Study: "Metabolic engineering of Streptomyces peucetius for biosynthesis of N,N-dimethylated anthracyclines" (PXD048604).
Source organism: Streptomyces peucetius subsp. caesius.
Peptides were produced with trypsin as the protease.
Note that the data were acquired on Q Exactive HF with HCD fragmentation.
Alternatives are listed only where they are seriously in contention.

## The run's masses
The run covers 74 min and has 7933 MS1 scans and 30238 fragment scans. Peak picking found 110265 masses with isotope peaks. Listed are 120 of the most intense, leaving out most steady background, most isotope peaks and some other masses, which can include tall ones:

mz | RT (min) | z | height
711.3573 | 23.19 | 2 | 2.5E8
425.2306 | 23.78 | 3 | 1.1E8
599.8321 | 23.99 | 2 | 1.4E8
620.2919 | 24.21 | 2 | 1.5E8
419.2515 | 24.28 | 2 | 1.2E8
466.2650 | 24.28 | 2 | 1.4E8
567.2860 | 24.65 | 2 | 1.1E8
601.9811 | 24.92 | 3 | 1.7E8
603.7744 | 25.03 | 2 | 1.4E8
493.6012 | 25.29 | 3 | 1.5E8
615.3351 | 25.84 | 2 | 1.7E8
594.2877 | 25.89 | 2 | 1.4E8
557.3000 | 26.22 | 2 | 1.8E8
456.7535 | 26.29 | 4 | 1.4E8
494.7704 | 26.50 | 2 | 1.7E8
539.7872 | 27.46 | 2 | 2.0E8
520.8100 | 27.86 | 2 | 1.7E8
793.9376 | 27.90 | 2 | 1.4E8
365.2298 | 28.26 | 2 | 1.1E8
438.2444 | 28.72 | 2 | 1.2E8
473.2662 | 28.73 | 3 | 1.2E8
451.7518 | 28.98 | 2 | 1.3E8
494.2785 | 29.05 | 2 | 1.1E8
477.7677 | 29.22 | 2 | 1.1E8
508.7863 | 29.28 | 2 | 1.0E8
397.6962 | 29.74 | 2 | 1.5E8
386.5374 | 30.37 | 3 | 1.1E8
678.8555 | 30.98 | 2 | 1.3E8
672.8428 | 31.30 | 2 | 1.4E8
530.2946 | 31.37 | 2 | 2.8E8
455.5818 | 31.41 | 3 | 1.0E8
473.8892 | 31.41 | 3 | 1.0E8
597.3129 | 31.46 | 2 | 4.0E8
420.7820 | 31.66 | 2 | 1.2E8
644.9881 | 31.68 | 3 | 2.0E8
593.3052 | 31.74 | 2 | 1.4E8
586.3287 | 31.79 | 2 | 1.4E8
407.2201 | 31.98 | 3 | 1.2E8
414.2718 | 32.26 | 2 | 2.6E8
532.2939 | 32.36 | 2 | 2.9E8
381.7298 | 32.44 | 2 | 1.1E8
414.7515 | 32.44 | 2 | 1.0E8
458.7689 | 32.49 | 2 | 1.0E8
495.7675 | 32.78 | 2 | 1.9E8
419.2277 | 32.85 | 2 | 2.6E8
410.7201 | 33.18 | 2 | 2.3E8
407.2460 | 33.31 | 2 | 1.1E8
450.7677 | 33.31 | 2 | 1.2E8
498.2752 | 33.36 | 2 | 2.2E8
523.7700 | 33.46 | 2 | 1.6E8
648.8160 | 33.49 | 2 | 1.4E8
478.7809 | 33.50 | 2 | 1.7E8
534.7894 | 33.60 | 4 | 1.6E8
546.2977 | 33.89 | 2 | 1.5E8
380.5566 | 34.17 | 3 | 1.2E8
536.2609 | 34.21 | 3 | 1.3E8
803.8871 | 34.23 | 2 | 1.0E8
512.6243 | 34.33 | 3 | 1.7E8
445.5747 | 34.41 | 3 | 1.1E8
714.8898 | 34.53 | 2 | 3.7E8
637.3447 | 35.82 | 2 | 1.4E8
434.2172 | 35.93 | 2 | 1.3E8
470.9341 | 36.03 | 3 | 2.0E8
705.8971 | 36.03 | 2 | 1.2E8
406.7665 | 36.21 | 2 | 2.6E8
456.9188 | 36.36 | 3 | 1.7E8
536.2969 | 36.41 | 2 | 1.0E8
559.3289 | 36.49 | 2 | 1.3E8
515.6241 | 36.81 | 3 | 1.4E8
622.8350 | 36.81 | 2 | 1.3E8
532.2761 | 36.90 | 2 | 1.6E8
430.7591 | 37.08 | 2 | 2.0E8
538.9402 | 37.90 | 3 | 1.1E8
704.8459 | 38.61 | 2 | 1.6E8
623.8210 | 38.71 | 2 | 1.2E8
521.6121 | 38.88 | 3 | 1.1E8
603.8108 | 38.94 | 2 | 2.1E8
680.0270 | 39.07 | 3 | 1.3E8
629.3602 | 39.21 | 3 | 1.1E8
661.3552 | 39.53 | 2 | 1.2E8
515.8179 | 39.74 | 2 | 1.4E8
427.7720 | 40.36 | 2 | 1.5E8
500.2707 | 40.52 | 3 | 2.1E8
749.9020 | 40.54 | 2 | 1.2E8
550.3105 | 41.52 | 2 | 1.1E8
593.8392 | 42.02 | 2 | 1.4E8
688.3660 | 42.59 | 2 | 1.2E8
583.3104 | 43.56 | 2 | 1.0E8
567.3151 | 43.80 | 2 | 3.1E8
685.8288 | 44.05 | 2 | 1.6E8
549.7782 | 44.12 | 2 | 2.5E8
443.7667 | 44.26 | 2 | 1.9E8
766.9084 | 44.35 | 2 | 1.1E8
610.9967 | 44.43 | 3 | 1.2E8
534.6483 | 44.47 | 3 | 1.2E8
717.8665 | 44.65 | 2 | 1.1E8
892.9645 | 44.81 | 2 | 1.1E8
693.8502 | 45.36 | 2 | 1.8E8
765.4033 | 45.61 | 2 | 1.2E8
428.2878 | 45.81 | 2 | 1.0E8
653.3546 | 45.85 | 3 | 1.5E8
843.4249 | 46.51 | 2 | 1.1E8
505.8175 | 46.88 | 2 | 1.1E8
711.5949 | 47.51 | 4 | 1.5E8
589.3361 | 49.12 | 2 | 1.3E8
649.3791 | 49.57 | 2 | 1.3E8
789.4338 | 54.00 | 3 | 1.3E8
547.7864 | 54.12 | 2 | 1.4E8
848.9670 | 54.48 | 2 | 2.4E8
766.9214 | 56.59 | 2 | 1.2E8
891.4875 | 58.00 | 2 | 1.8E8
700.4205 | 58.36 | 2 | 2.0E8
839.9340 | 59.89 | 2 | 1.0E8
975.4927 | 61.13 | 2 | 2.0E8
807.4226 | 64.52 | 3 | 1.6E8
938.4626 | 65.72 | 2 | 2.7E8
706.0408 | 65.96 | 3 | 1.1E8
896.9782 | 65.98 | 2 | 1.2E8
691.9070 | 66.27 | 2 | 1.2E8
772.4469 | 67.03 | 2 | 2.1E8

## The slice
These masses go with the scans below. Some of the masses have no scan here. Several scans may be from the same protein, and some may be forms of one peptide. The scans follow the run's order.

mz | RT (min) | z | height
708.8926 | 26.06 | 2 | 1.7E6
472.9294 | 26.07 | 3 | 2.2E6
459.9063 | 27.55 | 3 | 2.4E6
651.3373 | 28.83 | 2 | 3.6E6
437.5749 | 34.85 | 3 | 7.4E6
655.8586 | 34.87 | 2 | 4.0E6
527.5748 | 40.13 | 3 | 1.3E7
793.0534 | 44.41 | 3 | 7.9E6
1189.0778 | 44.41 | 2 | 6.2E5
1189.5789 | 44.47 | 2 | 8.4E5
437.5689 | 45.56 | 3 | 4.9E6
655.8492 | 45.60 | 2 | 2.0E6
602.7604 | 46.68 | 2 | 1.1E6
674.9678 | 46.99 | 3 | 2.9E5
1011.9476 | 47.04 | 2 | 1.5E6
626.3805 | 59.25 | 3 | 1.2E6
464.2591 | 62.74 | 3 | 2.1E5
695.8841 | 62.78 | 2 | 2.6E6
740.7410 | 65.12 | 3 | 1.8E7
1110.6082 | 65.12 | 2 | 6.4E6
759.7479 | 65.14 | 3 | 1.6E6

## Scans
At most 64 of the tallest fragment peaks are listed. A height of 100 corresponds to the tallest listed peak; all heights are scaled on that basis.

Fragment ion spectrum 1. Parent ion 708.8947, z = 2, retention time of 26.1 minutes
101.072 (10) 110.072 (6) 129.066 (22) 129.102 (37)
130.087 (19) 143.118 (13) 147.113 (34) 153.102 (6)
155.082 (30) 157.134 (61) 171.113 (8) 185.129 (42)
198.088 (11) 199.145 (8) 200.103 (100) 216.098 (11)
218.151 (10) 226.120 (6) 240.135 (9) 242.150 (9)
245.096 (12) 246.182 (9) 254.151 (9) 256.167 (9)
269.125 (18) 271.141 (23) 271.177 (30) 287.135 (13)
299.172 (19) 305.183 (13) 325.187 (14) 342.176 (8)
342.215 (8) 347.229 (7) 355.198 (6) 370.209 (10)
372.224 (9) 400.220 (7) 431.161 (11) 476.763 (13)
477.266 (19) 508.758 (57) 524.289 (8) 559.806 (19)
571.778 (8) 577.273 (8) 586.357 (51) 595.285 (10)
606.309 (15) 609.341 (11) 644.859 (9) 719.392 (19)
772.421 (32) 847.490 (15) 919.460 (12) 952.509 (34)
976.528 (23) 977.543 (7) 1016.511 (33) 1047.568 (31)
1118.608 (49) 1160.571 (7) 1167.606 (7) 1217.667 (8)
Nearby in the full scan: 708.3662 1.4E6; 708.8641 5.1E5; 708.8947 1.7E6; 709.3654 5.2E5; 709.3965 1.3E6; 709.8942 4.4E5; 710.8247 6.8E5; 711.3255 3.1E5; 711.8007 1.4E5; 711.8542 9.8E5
Peaks accounted for: 147.113 y1 +K; 218.151 y2 +A; 305.183 y3 +S; 477.266 y5 +TA; 606.309 y6 +E; 719.392 y7 +L; 847.490 y8 +K; 976.528 y9 +E; 1047.568 y10 +A; 524.289 y10²⁺; 1118.608 y11 +A; 559.806 y11²⁺; 1217.667 y12 +V; 609.341 y12²⁺; 644.859 y13²⁺ +A; 129.066 b2 +GA; 200.103 b3 +A; 299.172 b4 +V; 370.209 b5 +A; 129.102 y1-H2O; 130.087 y1-NH3; 101.072 a2; 271.177 a4; 342.215 a5; 242.150 AAV internal
Rank 1: GAAVAAEKLETASAK (confidence 0.90)
Source protein: Acyl-CoA dehydrogenase (OGH68_19045, A0ABY6I8U2)
Looks chimeric with: AIAGSPM[+15.9949]GEPAATVK, 2+, precursor 708.37. Ions: 185.129 b2; 246.182 y2; 256.167 b3; 347.229 y3; 400.220 b5; 586.357 y6; 772.421 y8; 919.460 y9; 1016.511 y10

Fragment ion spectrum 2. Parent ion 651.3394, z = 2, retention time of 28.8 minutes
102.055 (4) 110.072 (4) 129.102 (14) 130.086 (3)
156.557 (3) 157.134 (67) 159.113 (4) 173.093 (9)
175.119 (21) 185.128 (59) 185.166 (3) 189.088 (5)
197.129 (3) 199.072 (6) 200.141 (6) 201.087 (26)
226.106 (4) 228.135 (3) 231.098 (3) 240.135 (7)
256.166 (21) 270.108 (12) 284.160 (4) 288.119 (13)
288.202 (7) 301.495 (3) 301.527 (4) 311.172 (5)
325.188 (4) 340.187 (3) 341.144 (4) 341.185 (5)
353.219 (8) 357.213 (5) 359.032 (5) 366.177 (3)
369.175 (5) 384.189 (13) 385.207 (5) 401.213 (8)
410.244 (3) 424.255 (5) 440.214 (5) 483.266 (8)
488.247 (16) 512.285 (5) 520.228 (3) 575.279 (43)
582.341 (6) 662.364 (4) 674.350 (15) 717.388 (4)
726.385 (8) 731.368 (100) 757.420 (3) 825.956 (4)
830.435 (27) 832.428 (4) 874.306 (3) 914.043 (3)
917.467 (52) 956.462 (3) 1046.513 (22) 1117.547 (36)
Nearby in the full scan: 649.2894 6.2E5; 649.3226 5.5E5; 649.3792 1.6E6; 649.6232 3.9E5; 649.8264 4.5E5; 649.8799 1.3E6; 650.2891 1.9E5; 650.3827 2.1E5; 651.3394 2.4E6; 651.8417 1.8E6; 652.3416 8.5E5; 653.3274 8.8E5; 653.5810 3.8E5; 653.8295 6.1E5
Peaks accounted for: 175.119 y1 +R; 401.213 y3 +PE; 488.247 y4 +S; 575.279 y5 +S; 674.350 y6 +V; 731.368 y7 +G; 830.435 y8 +V; 917.467 y9 +S; 1046.513 y10 +E; 1117.547 y11 +A; 185.128 b2 +AI; 256.166 b3 +A; 385.207 b4 +E; 384.189 y3-NH3; 157.134 a2; 357.213 a4; 173.093 AE-CO internal; 201.087 AE internal; 270.108 AES-H2O internal; 288.119 AES internal; 102.055 immonium E
Rank 1: AIAESVGVSSPER (confidence 0.99)

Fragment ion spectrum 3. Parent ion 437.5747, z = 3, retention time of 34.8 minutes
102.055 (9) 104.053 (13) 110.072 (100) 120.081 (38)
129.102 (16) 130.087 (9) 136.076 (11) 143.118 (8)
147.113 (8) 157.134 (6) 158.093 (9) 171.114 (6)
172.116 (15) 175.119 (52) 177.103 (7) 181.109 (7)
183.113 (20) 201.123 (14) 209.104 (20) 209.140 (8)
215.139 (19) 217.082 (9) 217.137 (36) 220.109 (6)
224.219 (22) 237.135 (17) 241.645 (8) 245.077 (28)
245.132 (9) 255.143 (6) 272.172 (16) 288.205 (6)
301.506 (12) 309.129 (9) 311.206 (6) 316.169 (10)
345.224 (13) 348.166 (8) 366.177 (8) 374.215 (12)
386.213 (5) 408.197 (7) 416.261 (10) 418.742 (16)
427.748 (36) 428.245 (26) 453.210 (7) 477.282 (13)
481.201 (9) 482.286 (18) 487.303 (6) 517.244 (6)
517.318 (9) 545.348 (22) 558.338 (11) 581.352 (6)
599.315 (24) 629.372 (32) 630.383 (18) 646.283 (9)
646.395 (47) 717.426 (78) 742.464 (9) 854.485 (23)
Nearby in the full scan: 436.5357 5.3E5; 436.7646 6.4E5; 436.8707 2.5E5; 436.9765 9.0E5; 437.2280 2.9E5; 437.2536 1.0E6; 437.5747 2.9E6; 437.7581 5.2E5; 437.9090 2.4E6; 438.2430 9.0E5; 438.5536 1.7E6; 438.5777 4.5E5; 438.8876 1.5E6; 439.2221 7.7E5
Peaks accounted for: 175.119 y1 +R; 288.205 y2 +L; 545.348 y5 +GSL; 646.395 y6 +T; 717.426 y7 +A; 854.485 y8 +H; 427.748 y8²⁺; 477.282 y9²⁺ +V; 599.315 y11²⁺ +DE; 158.093 y1-NH3; 629.372 y6-NH3; 418.742 y8-H2O²⁺; 201.123 a2; 181.109 HA-CO internal; 209.104 HA internal; 209.140 VH-CO internal; 217.082 DE-CO internal; 237.135 VH internal; 245.077 DE internal; 348.166 EVH-H2O internal; 366.177 EVH internal; 102.055 immonium E; 110.072 immonium H
Rank 1: LDEVHATGSLLR (confidence 0.99)

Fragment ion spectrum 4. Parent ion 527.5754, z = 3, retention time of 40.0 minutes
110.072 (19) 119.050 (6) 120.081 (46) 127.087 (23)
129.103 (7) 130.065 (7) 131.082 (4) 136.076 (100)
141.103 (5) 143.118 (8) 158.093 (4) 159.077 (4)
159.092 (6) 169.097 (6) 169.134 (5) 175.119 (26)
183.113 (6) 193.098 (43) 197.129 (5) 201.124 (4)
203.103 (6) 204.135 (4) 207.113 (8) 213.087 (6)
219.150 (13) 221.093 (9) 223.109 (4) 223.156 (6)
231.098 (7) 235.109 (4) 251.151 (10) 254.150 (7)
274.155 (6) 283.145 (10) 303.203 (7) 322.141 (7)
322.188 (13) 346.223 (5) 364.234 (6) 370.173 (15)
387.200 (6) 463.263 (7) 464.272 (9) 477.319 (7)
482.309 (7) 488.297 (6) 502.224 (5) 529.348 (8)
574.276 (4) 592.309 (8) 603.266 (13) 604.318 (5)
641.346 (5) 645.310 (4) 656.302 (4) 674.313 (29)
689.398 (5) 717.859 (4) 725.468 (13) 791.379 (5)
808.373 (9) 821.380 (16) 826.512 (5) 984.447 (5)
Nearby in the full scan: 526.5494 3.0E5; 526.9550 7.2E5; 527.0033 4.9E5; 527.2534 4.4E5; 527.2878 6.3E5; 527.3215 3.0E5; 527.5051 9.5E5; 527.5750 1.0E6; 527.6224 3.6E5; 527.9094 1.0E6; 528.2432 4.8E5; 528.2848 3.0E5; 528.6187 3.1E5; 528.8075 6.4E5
Peaks accounted for: no assignments
Rank 1: not identified
Seems to contain ions of: HLIIPDVGMDGQKR, 3+, precursor 526.95. Ions: 175.119 y1; 251.151 b2; 364.234 b3; 477.319 b4; 488.297 y4; 689.398 b6; 791.379 y7

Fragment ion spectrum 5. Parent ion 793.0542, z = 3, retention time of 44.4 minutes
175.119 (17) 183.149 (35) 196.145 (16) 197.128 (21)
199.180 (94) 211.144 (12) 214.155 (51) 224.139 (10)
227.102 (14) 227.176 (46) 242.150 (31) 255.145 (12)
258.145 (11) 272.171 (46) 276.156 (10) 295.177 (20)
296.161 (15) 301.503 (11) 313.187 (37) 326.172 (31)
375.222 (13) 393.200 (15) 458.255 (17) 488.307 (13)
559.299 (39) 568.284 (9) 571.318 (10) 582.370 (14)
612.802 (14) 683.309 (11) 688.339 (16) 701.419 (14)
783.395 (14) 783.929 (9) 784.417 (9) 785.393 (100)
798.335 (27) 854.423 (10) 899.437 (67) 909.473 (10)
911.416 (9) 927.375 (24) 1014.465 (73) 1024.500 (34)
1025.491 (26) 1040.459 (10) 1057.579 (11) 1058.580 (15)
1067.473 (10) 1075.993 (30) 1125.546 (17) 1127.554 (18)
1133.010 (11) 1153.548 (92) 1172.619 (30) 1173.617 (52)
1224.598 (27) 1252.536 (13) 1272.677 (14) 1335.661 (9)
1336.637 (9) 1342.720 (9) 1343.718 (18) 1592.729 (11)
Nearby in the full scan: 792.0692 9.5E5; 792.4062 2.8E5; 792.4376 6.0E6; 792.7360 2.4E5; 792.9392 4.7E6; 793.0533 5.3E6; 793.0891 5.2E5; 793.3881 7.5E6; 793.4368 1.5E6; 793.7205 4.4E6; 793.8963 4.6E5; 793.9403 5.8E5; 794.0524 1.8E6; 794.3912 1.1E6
Peaks accounted for: 175.119 y1 +R; 272.171 y2 +P; 458.255 y3 +W; 559.299 y4 +T; 688.339 y5 +E; 785.393 y6 +P; 393.200 y6²⁺; 899.437 y7 +N; 1014.465 y8 +D; 1127.554 y9 +I; 1224.598 y10 +P; 612.802 y10²⁺; 1040.459 y18²⁺; 1075.993 y19²⁺ +A; 227.176 b2 +IL; 582.370 b6; 909.473 b9 +PDD; 1024.500 b10 +D; 1153.548 b11 +E; 255.145 y2-NH3; 1067.473 y19-NH3²⁺; 199.180 a2; 1125.546 a11; 183.149 PI-CO internal; 211.144 PI internal; 227.102 EP internal; 242.150 LAG internal; 313.187 LAGA internal; 326.172 PID internal
Rank 1: ILAGARPDDDEPIDNPETWPR (confidence 0.99)

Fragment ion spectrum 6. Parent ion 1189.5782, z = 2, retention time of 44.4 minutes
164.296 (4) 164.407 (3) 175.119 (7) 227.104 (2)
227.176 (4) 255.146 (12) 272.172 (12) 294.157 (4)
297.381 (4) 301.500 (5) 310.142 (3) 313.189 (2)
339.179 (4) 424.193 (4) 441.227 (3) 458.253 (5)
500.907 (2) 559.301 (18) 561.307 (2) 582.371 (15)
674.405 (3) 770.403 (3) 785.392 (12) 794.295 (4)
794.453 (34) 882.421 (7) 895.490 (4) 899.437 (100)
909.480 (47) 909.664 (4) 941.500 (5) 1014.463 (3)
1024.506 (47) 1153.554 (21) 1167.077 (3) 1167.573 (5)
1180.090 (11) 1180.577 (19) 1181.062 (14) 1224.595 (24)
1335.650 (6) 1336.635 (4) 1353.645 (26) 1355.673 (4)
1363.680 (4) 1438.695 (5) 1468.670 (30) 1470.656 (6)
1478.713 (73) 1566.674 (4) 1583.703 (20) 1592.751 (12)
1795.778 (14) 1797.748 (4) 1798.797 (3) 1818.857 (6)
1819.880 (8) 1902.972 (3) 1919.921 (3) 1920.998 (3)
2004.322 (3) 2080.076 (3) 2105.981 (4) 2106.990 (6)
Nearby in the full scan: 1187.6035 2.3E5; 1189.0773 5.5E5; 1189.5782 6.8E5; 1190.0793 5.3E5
Peaks accounted for: 175.119 y1 +R; 272.172 y2 +P; 458.253 y3 +W; 559.301 y4 +T; 785.392 y6 +PE; 899.437 y7 +N; 1014.463 y8 +D; 1224.595 y10 +PI; 1353.645 y11 +E; 1468.670 y12 +D; 1583.703 y13 +D; 1795.778 y15 +PD; 227.176 b2 +IL; 582.371 b6; 794.453 b8 +PD; 909.480 b9 +D; 1024.506 b10 +D; 1153.554 b11 +E; 1363.680 b13 +PI; 1478.713 b14 +D; 1592.751 b15 +N; 1818.857 b17 +PE; 1919.921 b18 +T; 2105.981 b19 +W; 255.146 y2-NH3; 441.227 y3-NH3; 882.421 y7-NH3; 1335.650 y11-H2O; 1566.674 y13-NH3; 227.104 EP internal; 313.189 LAGA internal; 2106.990 b19 M+1
Rank 1: ILAGARPDDDEPIDNPETWPR selected as M+1 (confidence 0.99)

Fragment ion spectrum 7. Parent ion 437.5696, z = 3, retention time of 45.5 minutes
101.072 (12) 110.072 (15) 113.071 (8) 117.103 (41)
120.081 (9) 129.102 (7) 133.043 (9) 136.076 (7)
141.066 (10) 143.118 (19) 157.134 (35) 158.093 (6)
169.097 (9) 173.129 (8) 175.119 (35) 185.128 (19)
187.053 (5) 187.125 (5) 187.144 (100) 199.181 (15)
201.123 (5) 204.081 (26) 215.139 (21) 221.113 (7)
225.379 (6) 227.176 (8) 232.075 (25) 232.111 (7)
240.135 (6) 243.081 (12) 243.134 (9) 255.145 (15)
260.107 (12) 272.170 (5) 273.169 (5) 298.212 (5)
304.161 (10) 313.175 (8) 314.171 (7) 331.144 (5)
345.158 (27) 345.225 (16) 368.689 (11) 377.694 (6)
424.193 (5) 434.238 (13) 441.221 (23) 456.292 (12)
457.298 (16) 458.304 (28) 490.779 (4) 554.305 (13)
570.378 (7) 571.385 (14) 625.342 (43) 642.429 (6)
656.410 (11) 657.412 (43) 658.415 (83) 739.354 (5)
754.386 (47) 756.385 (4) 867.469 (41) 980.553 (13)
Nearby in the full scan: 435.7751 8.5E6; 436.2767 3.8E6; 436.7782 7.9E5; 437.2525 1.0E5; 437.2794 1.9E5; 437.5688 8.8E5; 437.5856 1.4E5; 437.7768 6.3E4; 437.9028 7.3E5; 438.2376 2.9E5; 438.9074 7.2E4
Peaks accounted for: 175.119 y1 +R; 304.161 y2 +E; 441.221 y3 +H; 221.113 y3²⁺; 554.305 y4 +L; 625.342 y5 +A; 313.175 y5²⁺; 754.386 y6 +E; 377.694 y6²⁺; 867.469 y7 +L; 434.238 y7²⁺; 980.553 y8 +L; 490.779 y8²⁺; 260.107 b2 +VC[+57.0215]; 331.144 b3 +A; 158.093 y1-NH3; 424.193 y3-NH3; 368.689 y6-H2O²⁺; 232.111 a2; 298.212 ALL internal; 314.171 LEA internal; 345.158 C[+57.0215]AL internal; 110.072 immonium H; 133.043 immonium C(cam)
Rank 1: VC[+57.0215]ALLEALHER (confidence 0.99)

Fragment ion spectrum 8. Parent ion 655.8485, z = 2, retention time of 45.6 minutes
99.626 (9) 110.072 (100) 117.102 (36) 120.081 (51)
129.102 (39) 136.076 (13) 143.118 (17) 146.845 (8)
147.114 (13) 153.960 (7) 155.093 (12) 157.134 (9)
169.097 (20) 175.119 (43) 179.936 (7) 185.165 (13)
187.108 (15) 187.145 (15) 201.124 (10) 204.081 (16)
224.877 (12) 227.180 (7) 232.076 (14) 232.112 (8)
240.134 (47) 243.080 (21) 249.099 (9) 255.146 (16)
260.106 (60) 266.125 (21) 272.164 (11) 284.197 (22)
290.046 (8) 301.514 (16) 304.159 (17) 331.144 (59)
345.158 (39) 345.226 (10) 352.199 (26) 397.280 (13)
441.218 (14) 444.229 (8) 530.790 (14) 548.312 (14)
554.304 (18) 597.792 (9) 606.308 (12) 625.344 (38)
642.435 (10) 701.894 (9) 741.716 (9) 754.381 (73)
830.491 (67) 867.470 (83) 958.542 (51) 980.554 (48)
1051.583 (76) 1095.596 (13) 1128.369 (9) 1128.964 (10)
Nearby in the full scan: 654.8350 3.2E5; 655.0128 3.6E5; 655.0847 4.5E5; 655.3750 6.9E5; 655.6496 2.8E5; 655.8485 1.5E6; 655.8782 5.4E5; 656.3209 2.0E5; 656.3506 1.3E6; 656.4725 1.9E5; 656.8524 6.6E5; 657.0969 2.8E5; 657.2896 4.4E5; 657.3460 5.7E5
The same neutral mass as scan 7, at another charge and at about the same time. The peaks in common include that scan's y1, y2, y3, y4, y5, y6, y7 and y8.
Peaks accounted for: 175.119 y1 +R; 304.159 y2 +E; 441.218 y3 +H; 554.304 y4 +L; 625.344 y5 +A; 754.381 y6 +E; 867.470 y7 +L; 980.554 y8 +L; 1051.583 y9 +A; 606.308 y10²⁺ +C[+57.0215]; 260.106 b2 +VC[+57.0215]; 331.144 b3 +A; 444.229 b4 +L; 597.792 y10-NH3²⁺; 232.112 a2; 204.081 C[+57.0215]A-CO internal; 232.076 C[+57.0215]A internal; 345.158 C[+57.0215]AL internal; 110.072 immonium H
Rank 1: VC[+57.0215]ALLEALHER (confidence 0.99)

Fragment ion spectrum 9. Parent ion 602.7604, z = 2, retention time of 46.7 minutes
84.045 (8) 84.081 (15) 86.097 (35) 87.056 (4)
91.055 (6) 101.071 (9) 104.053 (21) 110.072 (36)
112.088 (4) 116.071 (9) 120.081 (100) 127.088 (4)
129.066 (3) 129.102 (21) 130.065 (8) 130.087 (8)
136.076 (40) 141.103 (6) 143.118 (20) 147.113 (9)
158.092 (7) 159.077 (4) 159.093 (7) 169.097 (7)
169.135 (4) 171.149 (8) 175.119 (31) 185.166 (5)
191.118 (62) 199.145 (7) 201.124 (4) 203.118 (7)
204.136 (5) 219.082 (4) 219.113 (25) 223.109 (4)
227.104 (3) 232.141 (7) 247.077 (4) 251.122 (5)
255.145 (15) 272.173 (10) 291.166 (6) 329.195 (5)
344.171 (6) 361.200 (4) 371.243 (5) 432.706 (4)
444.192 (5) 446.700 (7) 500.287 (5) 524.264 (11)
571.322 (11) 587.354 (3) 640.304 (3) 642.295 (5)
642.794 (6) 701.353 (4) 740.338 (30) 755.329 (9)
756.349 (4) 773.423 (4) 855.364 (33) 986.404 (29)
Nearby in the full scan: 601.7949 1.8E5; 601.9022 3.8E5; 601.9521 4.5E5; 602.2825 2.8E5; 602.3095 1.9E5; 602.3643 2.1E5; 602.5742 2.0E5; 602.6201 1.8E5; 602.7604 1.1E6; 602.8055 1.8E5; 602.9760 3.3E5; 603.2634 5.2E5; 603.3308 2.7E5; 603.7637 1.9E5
Peaks accounted for: 175.119 y1 +R; 361.200 y2 +W; 524.264 y3 +Y; 740.338 y5 +SE; 855.364 y6 +D; 986.404 y7 +M; 219.113 b2 +AF; 158.092 y1-NH3; 344.171 y2-NH3; 191.118 a2; 219.082 MD-CO internal; 247.077 MD internal; 84.045 immonium E-H2O; 104.053 immonium M; 112.088 immonium R-NH3; 120.081 immonium F; 136.076 immonium Y; 159.093 immonium W
Rank 1: AFMDSEYWR (confidence 0.99)
Source protein: Acyl-CoA dehydrogenase (OGH68_19045, A0ABY6I8U2)

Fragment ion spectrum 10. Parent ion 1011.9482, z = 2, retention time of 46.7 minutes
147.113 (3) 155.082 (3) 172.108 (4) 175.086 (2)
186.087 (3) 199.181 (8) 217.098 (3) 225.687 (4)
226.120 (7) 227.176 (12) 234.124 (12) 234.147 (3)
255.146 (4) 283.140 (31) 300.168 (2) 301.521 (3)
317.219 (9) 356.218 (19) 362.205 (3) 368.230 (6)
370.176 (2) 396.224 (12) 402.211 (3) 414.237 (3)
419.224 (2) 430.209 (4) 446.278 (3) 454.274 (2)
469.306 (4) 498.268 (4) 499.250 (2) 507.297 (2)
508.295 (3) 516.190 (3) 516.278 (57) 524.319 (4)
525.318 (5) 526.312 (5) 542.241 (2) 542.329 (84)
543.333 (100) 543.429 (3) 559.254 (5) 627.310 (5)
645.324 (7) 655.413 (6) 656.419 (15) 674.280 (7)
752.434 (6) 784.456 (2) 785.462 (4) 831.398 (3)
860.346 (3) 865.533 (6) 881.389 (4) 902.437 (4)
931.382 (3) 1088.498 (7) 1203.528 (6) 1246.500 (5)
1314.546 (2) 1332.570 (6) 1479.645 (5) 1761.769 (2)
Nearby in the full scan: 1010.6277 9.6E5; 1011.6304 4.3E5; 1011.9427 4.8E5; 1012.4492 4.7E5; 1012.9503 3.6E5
Peaks accounted for: 147.113 y1 +K; 234.147 y2 +S; 362.205 y3 +Q; 419.224 y4 +G; 516.278 y5 +P; 645.324 y6 +E; 831.398 y7 +W; 902.437 y8 +A; 1088.498 y10 +GE; 1203.528 y11 +D; 1332.570 y12 +E; 1479.645 y13 +F; 1761.769 y16 +PGQ; 881.389 y16²⁺; 498.268 y5-H2O; 499.250 y5-NH3; 627.310 y6-H2O; 1314.546 y12-H2O; 234.124 a2; 283.140 PGQ internal; 430.209 FPGQ internal; 559.254 PGQFE internal; 674.280 PGQFED internal
Rank 1: NFPGQFEDGEAWEPGQSK (confidence 0.99)

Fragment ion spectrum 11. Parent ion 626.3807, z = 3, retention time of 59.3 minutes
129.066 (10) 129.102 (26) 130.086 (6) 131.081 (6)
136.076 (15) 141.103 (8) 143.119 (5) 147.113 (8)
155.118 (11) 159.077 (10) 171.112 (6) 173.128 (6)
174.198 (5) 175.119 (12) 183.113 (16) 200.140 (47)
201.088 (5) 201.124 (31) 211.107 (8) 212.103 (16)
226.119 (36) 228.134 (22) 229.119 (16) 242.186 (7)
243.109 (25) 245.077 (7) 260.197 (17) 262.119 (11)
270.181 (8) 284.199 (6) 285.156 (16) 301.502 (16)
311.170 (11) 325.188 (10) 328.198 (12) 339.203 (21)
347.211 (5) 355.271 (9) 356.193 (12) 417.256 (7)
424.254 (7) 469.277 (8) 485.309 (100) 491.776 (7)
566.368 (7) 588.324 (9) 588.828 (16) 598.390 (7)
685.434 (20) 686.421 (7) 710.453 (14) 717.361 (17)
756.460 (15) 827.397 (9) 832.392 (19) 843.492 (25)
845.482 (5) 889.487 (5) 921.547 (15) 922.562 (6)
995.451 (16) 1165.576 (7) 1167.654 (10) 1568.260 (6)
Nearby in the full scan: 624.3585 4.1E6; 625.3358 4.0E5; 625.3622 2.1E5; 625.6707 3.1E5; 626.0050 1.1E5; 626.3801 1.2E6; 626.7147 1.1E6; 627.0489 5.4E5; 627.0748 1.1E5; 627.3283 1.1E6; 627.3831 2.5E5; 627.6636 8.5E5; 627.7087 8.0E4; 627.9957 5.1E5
Peaks accounted for: 147.113 y1 +K; 260.197 y2 +L; 485.309 y4 +PQ; 598.390 y5 +I; 756.460 y7 +AS; 843.492 y8 +S; 129.066 b2 +GA; 243.109 b3 +N; 356.193 b4 +I; 469.277 b5 +I; 710.453 b7 +KL; 921.547 b9 +PN; 129.102 y1-H2O; 130.086 y1-NH3; 242.186 y2-H2O; 328.198 a4; 325.188 LPN internal; 339.203 IPQ internal; 355.271 IIK internal
Rank 1: GANIIKLPNISASIPQLK (confidence 0.99)

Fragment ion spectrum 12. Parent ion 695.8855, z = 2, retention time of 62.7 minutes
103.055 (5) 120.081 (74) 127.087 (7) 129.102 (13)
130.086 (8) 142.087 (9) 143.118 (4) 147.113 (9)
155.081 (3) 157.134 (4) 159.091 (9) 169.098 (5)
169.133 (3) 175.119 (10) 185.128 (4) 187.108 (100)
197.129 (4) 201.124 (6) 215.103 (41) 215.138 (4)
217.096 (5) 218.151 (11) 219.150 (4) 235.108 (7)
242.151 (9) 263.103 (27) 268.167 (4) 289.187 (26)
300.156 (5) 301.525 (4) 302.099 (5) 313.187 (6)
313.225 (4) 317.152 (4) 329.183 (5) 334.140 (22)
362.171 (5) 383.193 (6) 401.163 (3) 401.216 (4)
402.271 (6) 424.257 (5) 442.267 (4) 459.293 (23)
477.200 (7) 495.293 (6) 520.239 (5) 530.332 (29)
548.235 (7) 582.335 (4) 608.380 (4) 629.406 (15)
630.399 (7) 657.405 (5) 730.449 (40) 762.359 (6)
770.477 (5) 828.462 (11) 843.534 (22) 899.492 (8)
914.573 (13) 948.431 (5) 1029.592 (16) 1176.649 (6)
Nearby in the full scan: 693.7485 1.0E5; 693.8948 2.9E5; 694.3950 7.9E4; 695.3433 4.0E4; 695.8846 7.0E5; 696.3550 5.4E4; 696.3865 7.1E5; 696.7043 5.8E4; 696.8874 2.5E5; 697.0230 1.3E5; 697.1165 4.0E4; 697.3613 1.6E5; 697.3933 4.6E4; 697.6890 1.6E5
Peaks accounted for: 147.113 y1 +K; 218.151 y2 +A; 289.187 y3 +A; 402.271 y4 +I; 459.293 y5 +G; 530.332 y6 +A; 629.406 y7 +V; 730.449 y8 +T; 843.534 y9 +L; 914.573 y10 +A; 1029.592 y11 +D; 1176.649 y12 +F; 215.103 b2 +DV; 362.171 b3 +F; 477.200 b4 +D; 548.235 b5 +A; 762.359 b7 +LT; 129.102 y1-H2O; 130.086 y1-NH3; 201.124 y2-NH3; 442.267 y5-NH3; 187.108 a2; 520.239 a5; 157.134 AL-CO internal; 185.128 AL internal; 197.129 LT-H2O internal; 215.138 LT internal; 235.108 FD-CO internal; 242.151 AGI internal; 263.103 FD internal; 300.156 DAL internal; 313.187 AGIA internal; 329.183 TVAG internal; 334.140 FDA internal; 120.081 immonium F
Rank 1: DVFDALTVAGIAAK (confidence 0.99)

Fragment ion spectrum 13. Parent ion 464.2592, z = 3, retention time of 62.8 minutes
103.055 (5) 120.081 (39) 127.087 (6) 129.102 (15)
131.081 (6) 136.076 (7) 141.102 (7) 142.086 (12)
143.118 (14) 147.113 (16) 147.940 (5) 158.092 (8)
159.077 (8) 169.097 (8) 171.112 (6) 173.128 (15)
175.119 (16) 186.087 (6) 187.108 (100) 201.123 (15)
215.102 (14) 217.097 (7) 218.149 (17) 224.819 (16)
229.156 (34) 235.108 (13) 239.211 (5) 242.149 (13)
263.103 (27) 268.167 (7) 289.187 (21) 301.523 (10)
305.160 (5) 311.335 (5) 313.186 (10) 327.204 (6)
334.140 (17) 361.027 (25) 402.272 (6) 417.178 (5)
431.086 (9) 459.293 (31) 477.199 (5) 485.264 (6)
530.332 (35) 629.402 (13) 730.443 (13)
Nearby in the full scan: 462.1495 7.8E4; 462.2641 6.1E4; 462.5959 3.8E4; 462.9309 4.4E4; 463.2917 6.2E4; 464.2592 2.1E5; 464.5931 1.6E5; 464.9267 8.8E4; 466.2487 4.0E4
The same neutral mass as scan 12, at another charge and at about the same time. Shared peaks include that scan's y1, y2, y3, y4, y5, y6, y7 and y8.
Peaks accounted for: 147.113 y1 +K; 218.149 y2 +A; 289.187 y3 +A; 402.272 y4 +I; 459.293 y5 +G; 530.332 y6 +A; 629.402 y7 +V; 730.443 y8 +T; 215.102 b2 +DV; 477.199 b4 +FD; 129.102 y1-H2O; 201.123 y2-NH3; 187.108 a2; 143.118 VA-CO internal; 171.112 VA internal; 235.108 FD-CO internal; 242.149 AGI internal; 263.103 FD internal; 313.186 AGIA internal; 334.140 FDA internal; 120.081 immonium F
Rank 1: DVFDALTVAGIAAK (confidence 0.99)

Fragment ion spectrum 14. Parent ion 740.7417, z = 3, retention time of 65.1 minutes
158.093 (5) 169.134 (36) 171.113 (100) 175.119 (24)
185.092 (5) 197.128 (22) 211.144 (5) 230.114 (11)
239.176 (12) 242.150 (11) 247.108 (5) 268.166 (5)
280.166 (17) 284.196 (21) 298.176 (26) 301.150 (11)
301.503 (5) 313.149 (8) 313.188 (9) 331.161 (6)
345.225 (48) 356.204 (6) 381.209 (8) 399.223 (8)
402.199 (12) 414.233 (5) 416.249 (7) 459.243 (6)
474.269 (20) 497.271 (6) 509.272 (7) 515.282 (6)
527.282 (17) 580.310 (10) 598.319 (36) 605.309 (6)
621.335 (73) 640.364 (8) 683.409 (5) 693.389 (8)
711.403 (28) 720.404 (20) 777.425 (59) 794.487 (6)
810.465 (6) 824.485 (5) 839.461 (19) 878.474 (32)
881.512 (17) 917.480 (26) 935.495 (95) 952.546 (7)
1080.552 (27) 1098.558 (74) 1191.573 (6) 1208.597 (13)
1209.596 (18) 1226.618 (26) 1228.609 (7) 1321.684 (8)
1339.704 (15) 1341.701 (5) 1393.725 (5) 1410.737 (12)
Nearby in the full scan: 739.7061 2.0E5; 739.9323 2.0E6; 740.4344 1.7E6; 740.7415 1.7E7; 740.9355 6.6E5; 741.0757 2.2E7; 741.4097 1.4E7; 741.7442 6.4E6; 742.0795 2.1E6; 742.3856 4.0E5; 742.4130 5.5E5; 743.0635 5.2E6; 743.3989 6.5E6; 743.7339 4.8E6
Peaks accounted for: 175.119 y1 +R; 345.225 y3 +GI; 474.269 y4 +E; 621.335 y5 +F; 720.404 y6 +V; 777.425 y7 +G; 878.474 y8 +T; 935.495 y9 +G; 1098.558 y10 +Y; 1226.618 y11 +Q; 1339.704 y12 +L; 1410.737 y13 +A; 171.113 b2 +AV; 284.196 b3 +L; 810.465 b8; 881.512 b9 +A; 158.093 y1-NH3; 917.480 y9-H2O; 459.243 y9-H2O²⁺; 1080.552 y10-H2O; 1208.597 y11-H2O; 1209.596 y11-NH3; 1321.684 y12-H2O; 169.134 PV-CO internal; 197.128 PV internal; 211.144 LP internal; 230.114 TQ internal; 242.150 LQ internal; 280.166 PVT-H2O internal; 298.176 PVT internal; 301.150 TQA internal; 313.149 TTQ-H2O internal; 313.188 QAL internal; 331.161 TTQ internal; 399.223 PVTT internal; 402.199 TTQA internal; 414.233 TQAL internal; 527.282 PVTTQ internal; 598.319 PVTTQA internal
Rank 1: AVLPVTTQALQYGTGVFEGIR (confidence 0.99)

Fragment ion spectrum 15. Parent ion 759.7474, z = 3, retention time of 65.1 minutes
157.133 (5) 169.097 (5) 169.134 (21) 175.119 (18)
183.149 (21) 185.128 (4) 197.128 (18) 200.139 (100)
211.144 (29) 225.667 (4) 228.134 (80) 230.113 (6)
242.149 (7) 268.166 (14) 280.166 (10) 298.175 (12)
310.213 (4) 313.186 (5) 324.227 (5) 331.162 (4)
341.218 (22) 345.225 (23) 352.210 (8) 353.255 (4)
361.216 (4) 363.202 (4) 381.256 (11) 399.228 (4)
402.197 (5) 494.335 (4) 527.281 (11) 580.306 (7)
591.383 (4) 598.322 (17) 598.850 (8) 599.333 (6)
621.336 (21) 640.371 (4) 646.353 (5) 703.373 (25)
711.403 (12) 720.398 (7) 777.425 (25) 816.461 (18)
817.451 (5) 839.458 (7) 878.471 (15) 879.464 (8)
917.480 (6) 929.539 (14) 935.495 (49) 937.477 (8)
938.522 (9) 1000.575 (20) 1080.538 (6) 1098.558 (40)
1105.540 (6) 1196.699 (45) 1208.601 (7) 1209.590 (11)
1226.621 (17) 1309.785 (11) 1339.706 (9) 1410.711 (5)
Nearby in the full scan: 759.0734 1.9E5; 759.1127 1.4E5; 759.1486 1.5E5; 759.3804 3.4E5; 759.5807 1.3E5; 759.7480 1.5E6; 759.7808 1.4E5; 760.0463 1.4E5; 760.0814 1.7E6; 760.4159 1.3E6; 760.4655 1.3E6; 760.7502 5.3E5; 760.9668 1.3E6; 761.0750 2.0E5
Against scan 14, this peptide measures about 57.02 Da heavier. The peaks in common include that scan's y5, y6, y7, y8, y9, y10, y11 and y12. Shifted by that mass: that scan's b2 to 228.134, b3 to 341.218, b9 to 938.522.
Peaks accounted for: 175.119 y1 +R; 345.225 y3 +GI; 621.336 y5 +FE; 720.398 y6 +V; 777.425 y7 +G; 878.471 y8 +T; 935.495 y9 +G; 1098.558 y10 +Y; 1226.621 y11 +Q; 1339.706 y12 +L; 228.134 b2 +[+57.0215]-AV; 341.218 b3 +L; 938.522 b9; 703.373 y6-NH3; 917.480 y9-H2O; 1080.538 y10-H2O; 1208.601 y11-H2O; 1209.590 y11-NH3; 200.139 a2; 157.133 AL-CO internal; 169.134 PV-CO internal; 183.149 LP-CO internal; 185.128 AL internal; 197.128 PV internal; 211.144 LP internal; 230.113 TQ internal; 242.149 LQ internal; 280.166 PVT-H2O internal; 298.175 PVT internal; 310.213 VLP internal; 313.186 QAL internal; 331.162 TTQ internal; 402.197 TTQA internal; 527.281 PVTTQ internal; 598.322 PVTTQA internal
Rank 1: [+57.0215]-AVLPVTTQALQYGTGVFEGIR (confidence 0.70)

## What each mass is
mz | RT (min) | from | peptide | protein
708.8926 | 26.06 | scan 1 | GAAVAAEKLETASAK | Acyl-CoA dehydrogenase (A0ABY6I8U2)
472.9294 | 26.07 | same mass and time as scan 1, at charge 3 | GAAVAAEKLETASAK | Acyl-CoA dehydrogenase (A0ABY6I8U2)
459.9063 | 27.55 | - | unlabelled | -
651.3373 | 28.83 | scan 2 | AIAESVGVSSPER | -
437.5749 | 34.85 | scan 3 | LDEVHATGSLLR | -
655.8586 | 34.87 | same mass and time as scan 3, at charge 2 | LDEVHATGSLLR | -
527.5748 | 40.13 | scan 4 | unlabelled | -
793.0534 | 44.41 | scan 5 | ILAGARPDDDEPIDNPETWPR | -
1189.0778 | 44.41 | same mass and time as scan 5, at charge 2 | ILAGARPDDDEPIDNPETWPR | -
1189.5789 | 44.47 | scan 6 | ILAGARPDDDEPIDNPETWPR selected as M+1 | -
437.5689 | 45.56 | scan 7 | VC[+57.0215]ALLEALHER | -
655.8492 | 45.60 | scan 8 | VC[+57.0215]ALLEALHER | -
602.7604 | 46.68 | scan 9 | AFMDSEYWR | Acyl-CoA dehydrogenase (A0ABY6I8U2)
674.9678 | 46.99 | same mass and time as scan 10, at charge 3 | NFPGQFEDGEAWEPGQSK | -
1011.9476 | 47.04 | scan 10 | NFPGQFEDGEAWEPGQSK | -
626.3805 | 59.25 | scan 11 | GANIIKLPNISASIPQLK | -
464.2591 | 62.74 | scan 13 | DVFDALTVAGIAAK | -
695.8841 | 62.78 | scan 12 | DVFDALTVAGIAAK | -
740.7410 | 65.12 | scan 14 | AVLPVTTQALQYGTGVFEGIR | -
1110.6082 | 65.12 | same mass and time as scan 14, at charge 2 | AVLPVTTQALQYGTGVFEGIR | -
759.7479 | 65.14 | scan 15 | [+57.0215]-AVLPVTTQALQYGTGVFEGIR (uncertain) | -

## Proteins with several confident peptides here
- Scans 1 and 9: 2 peptides of Acyl-CoA dehydrogenase (OGH68_19045, A0ABY6I8U2). These scans cover residues 86-94 and 549-563 of its 608 residues.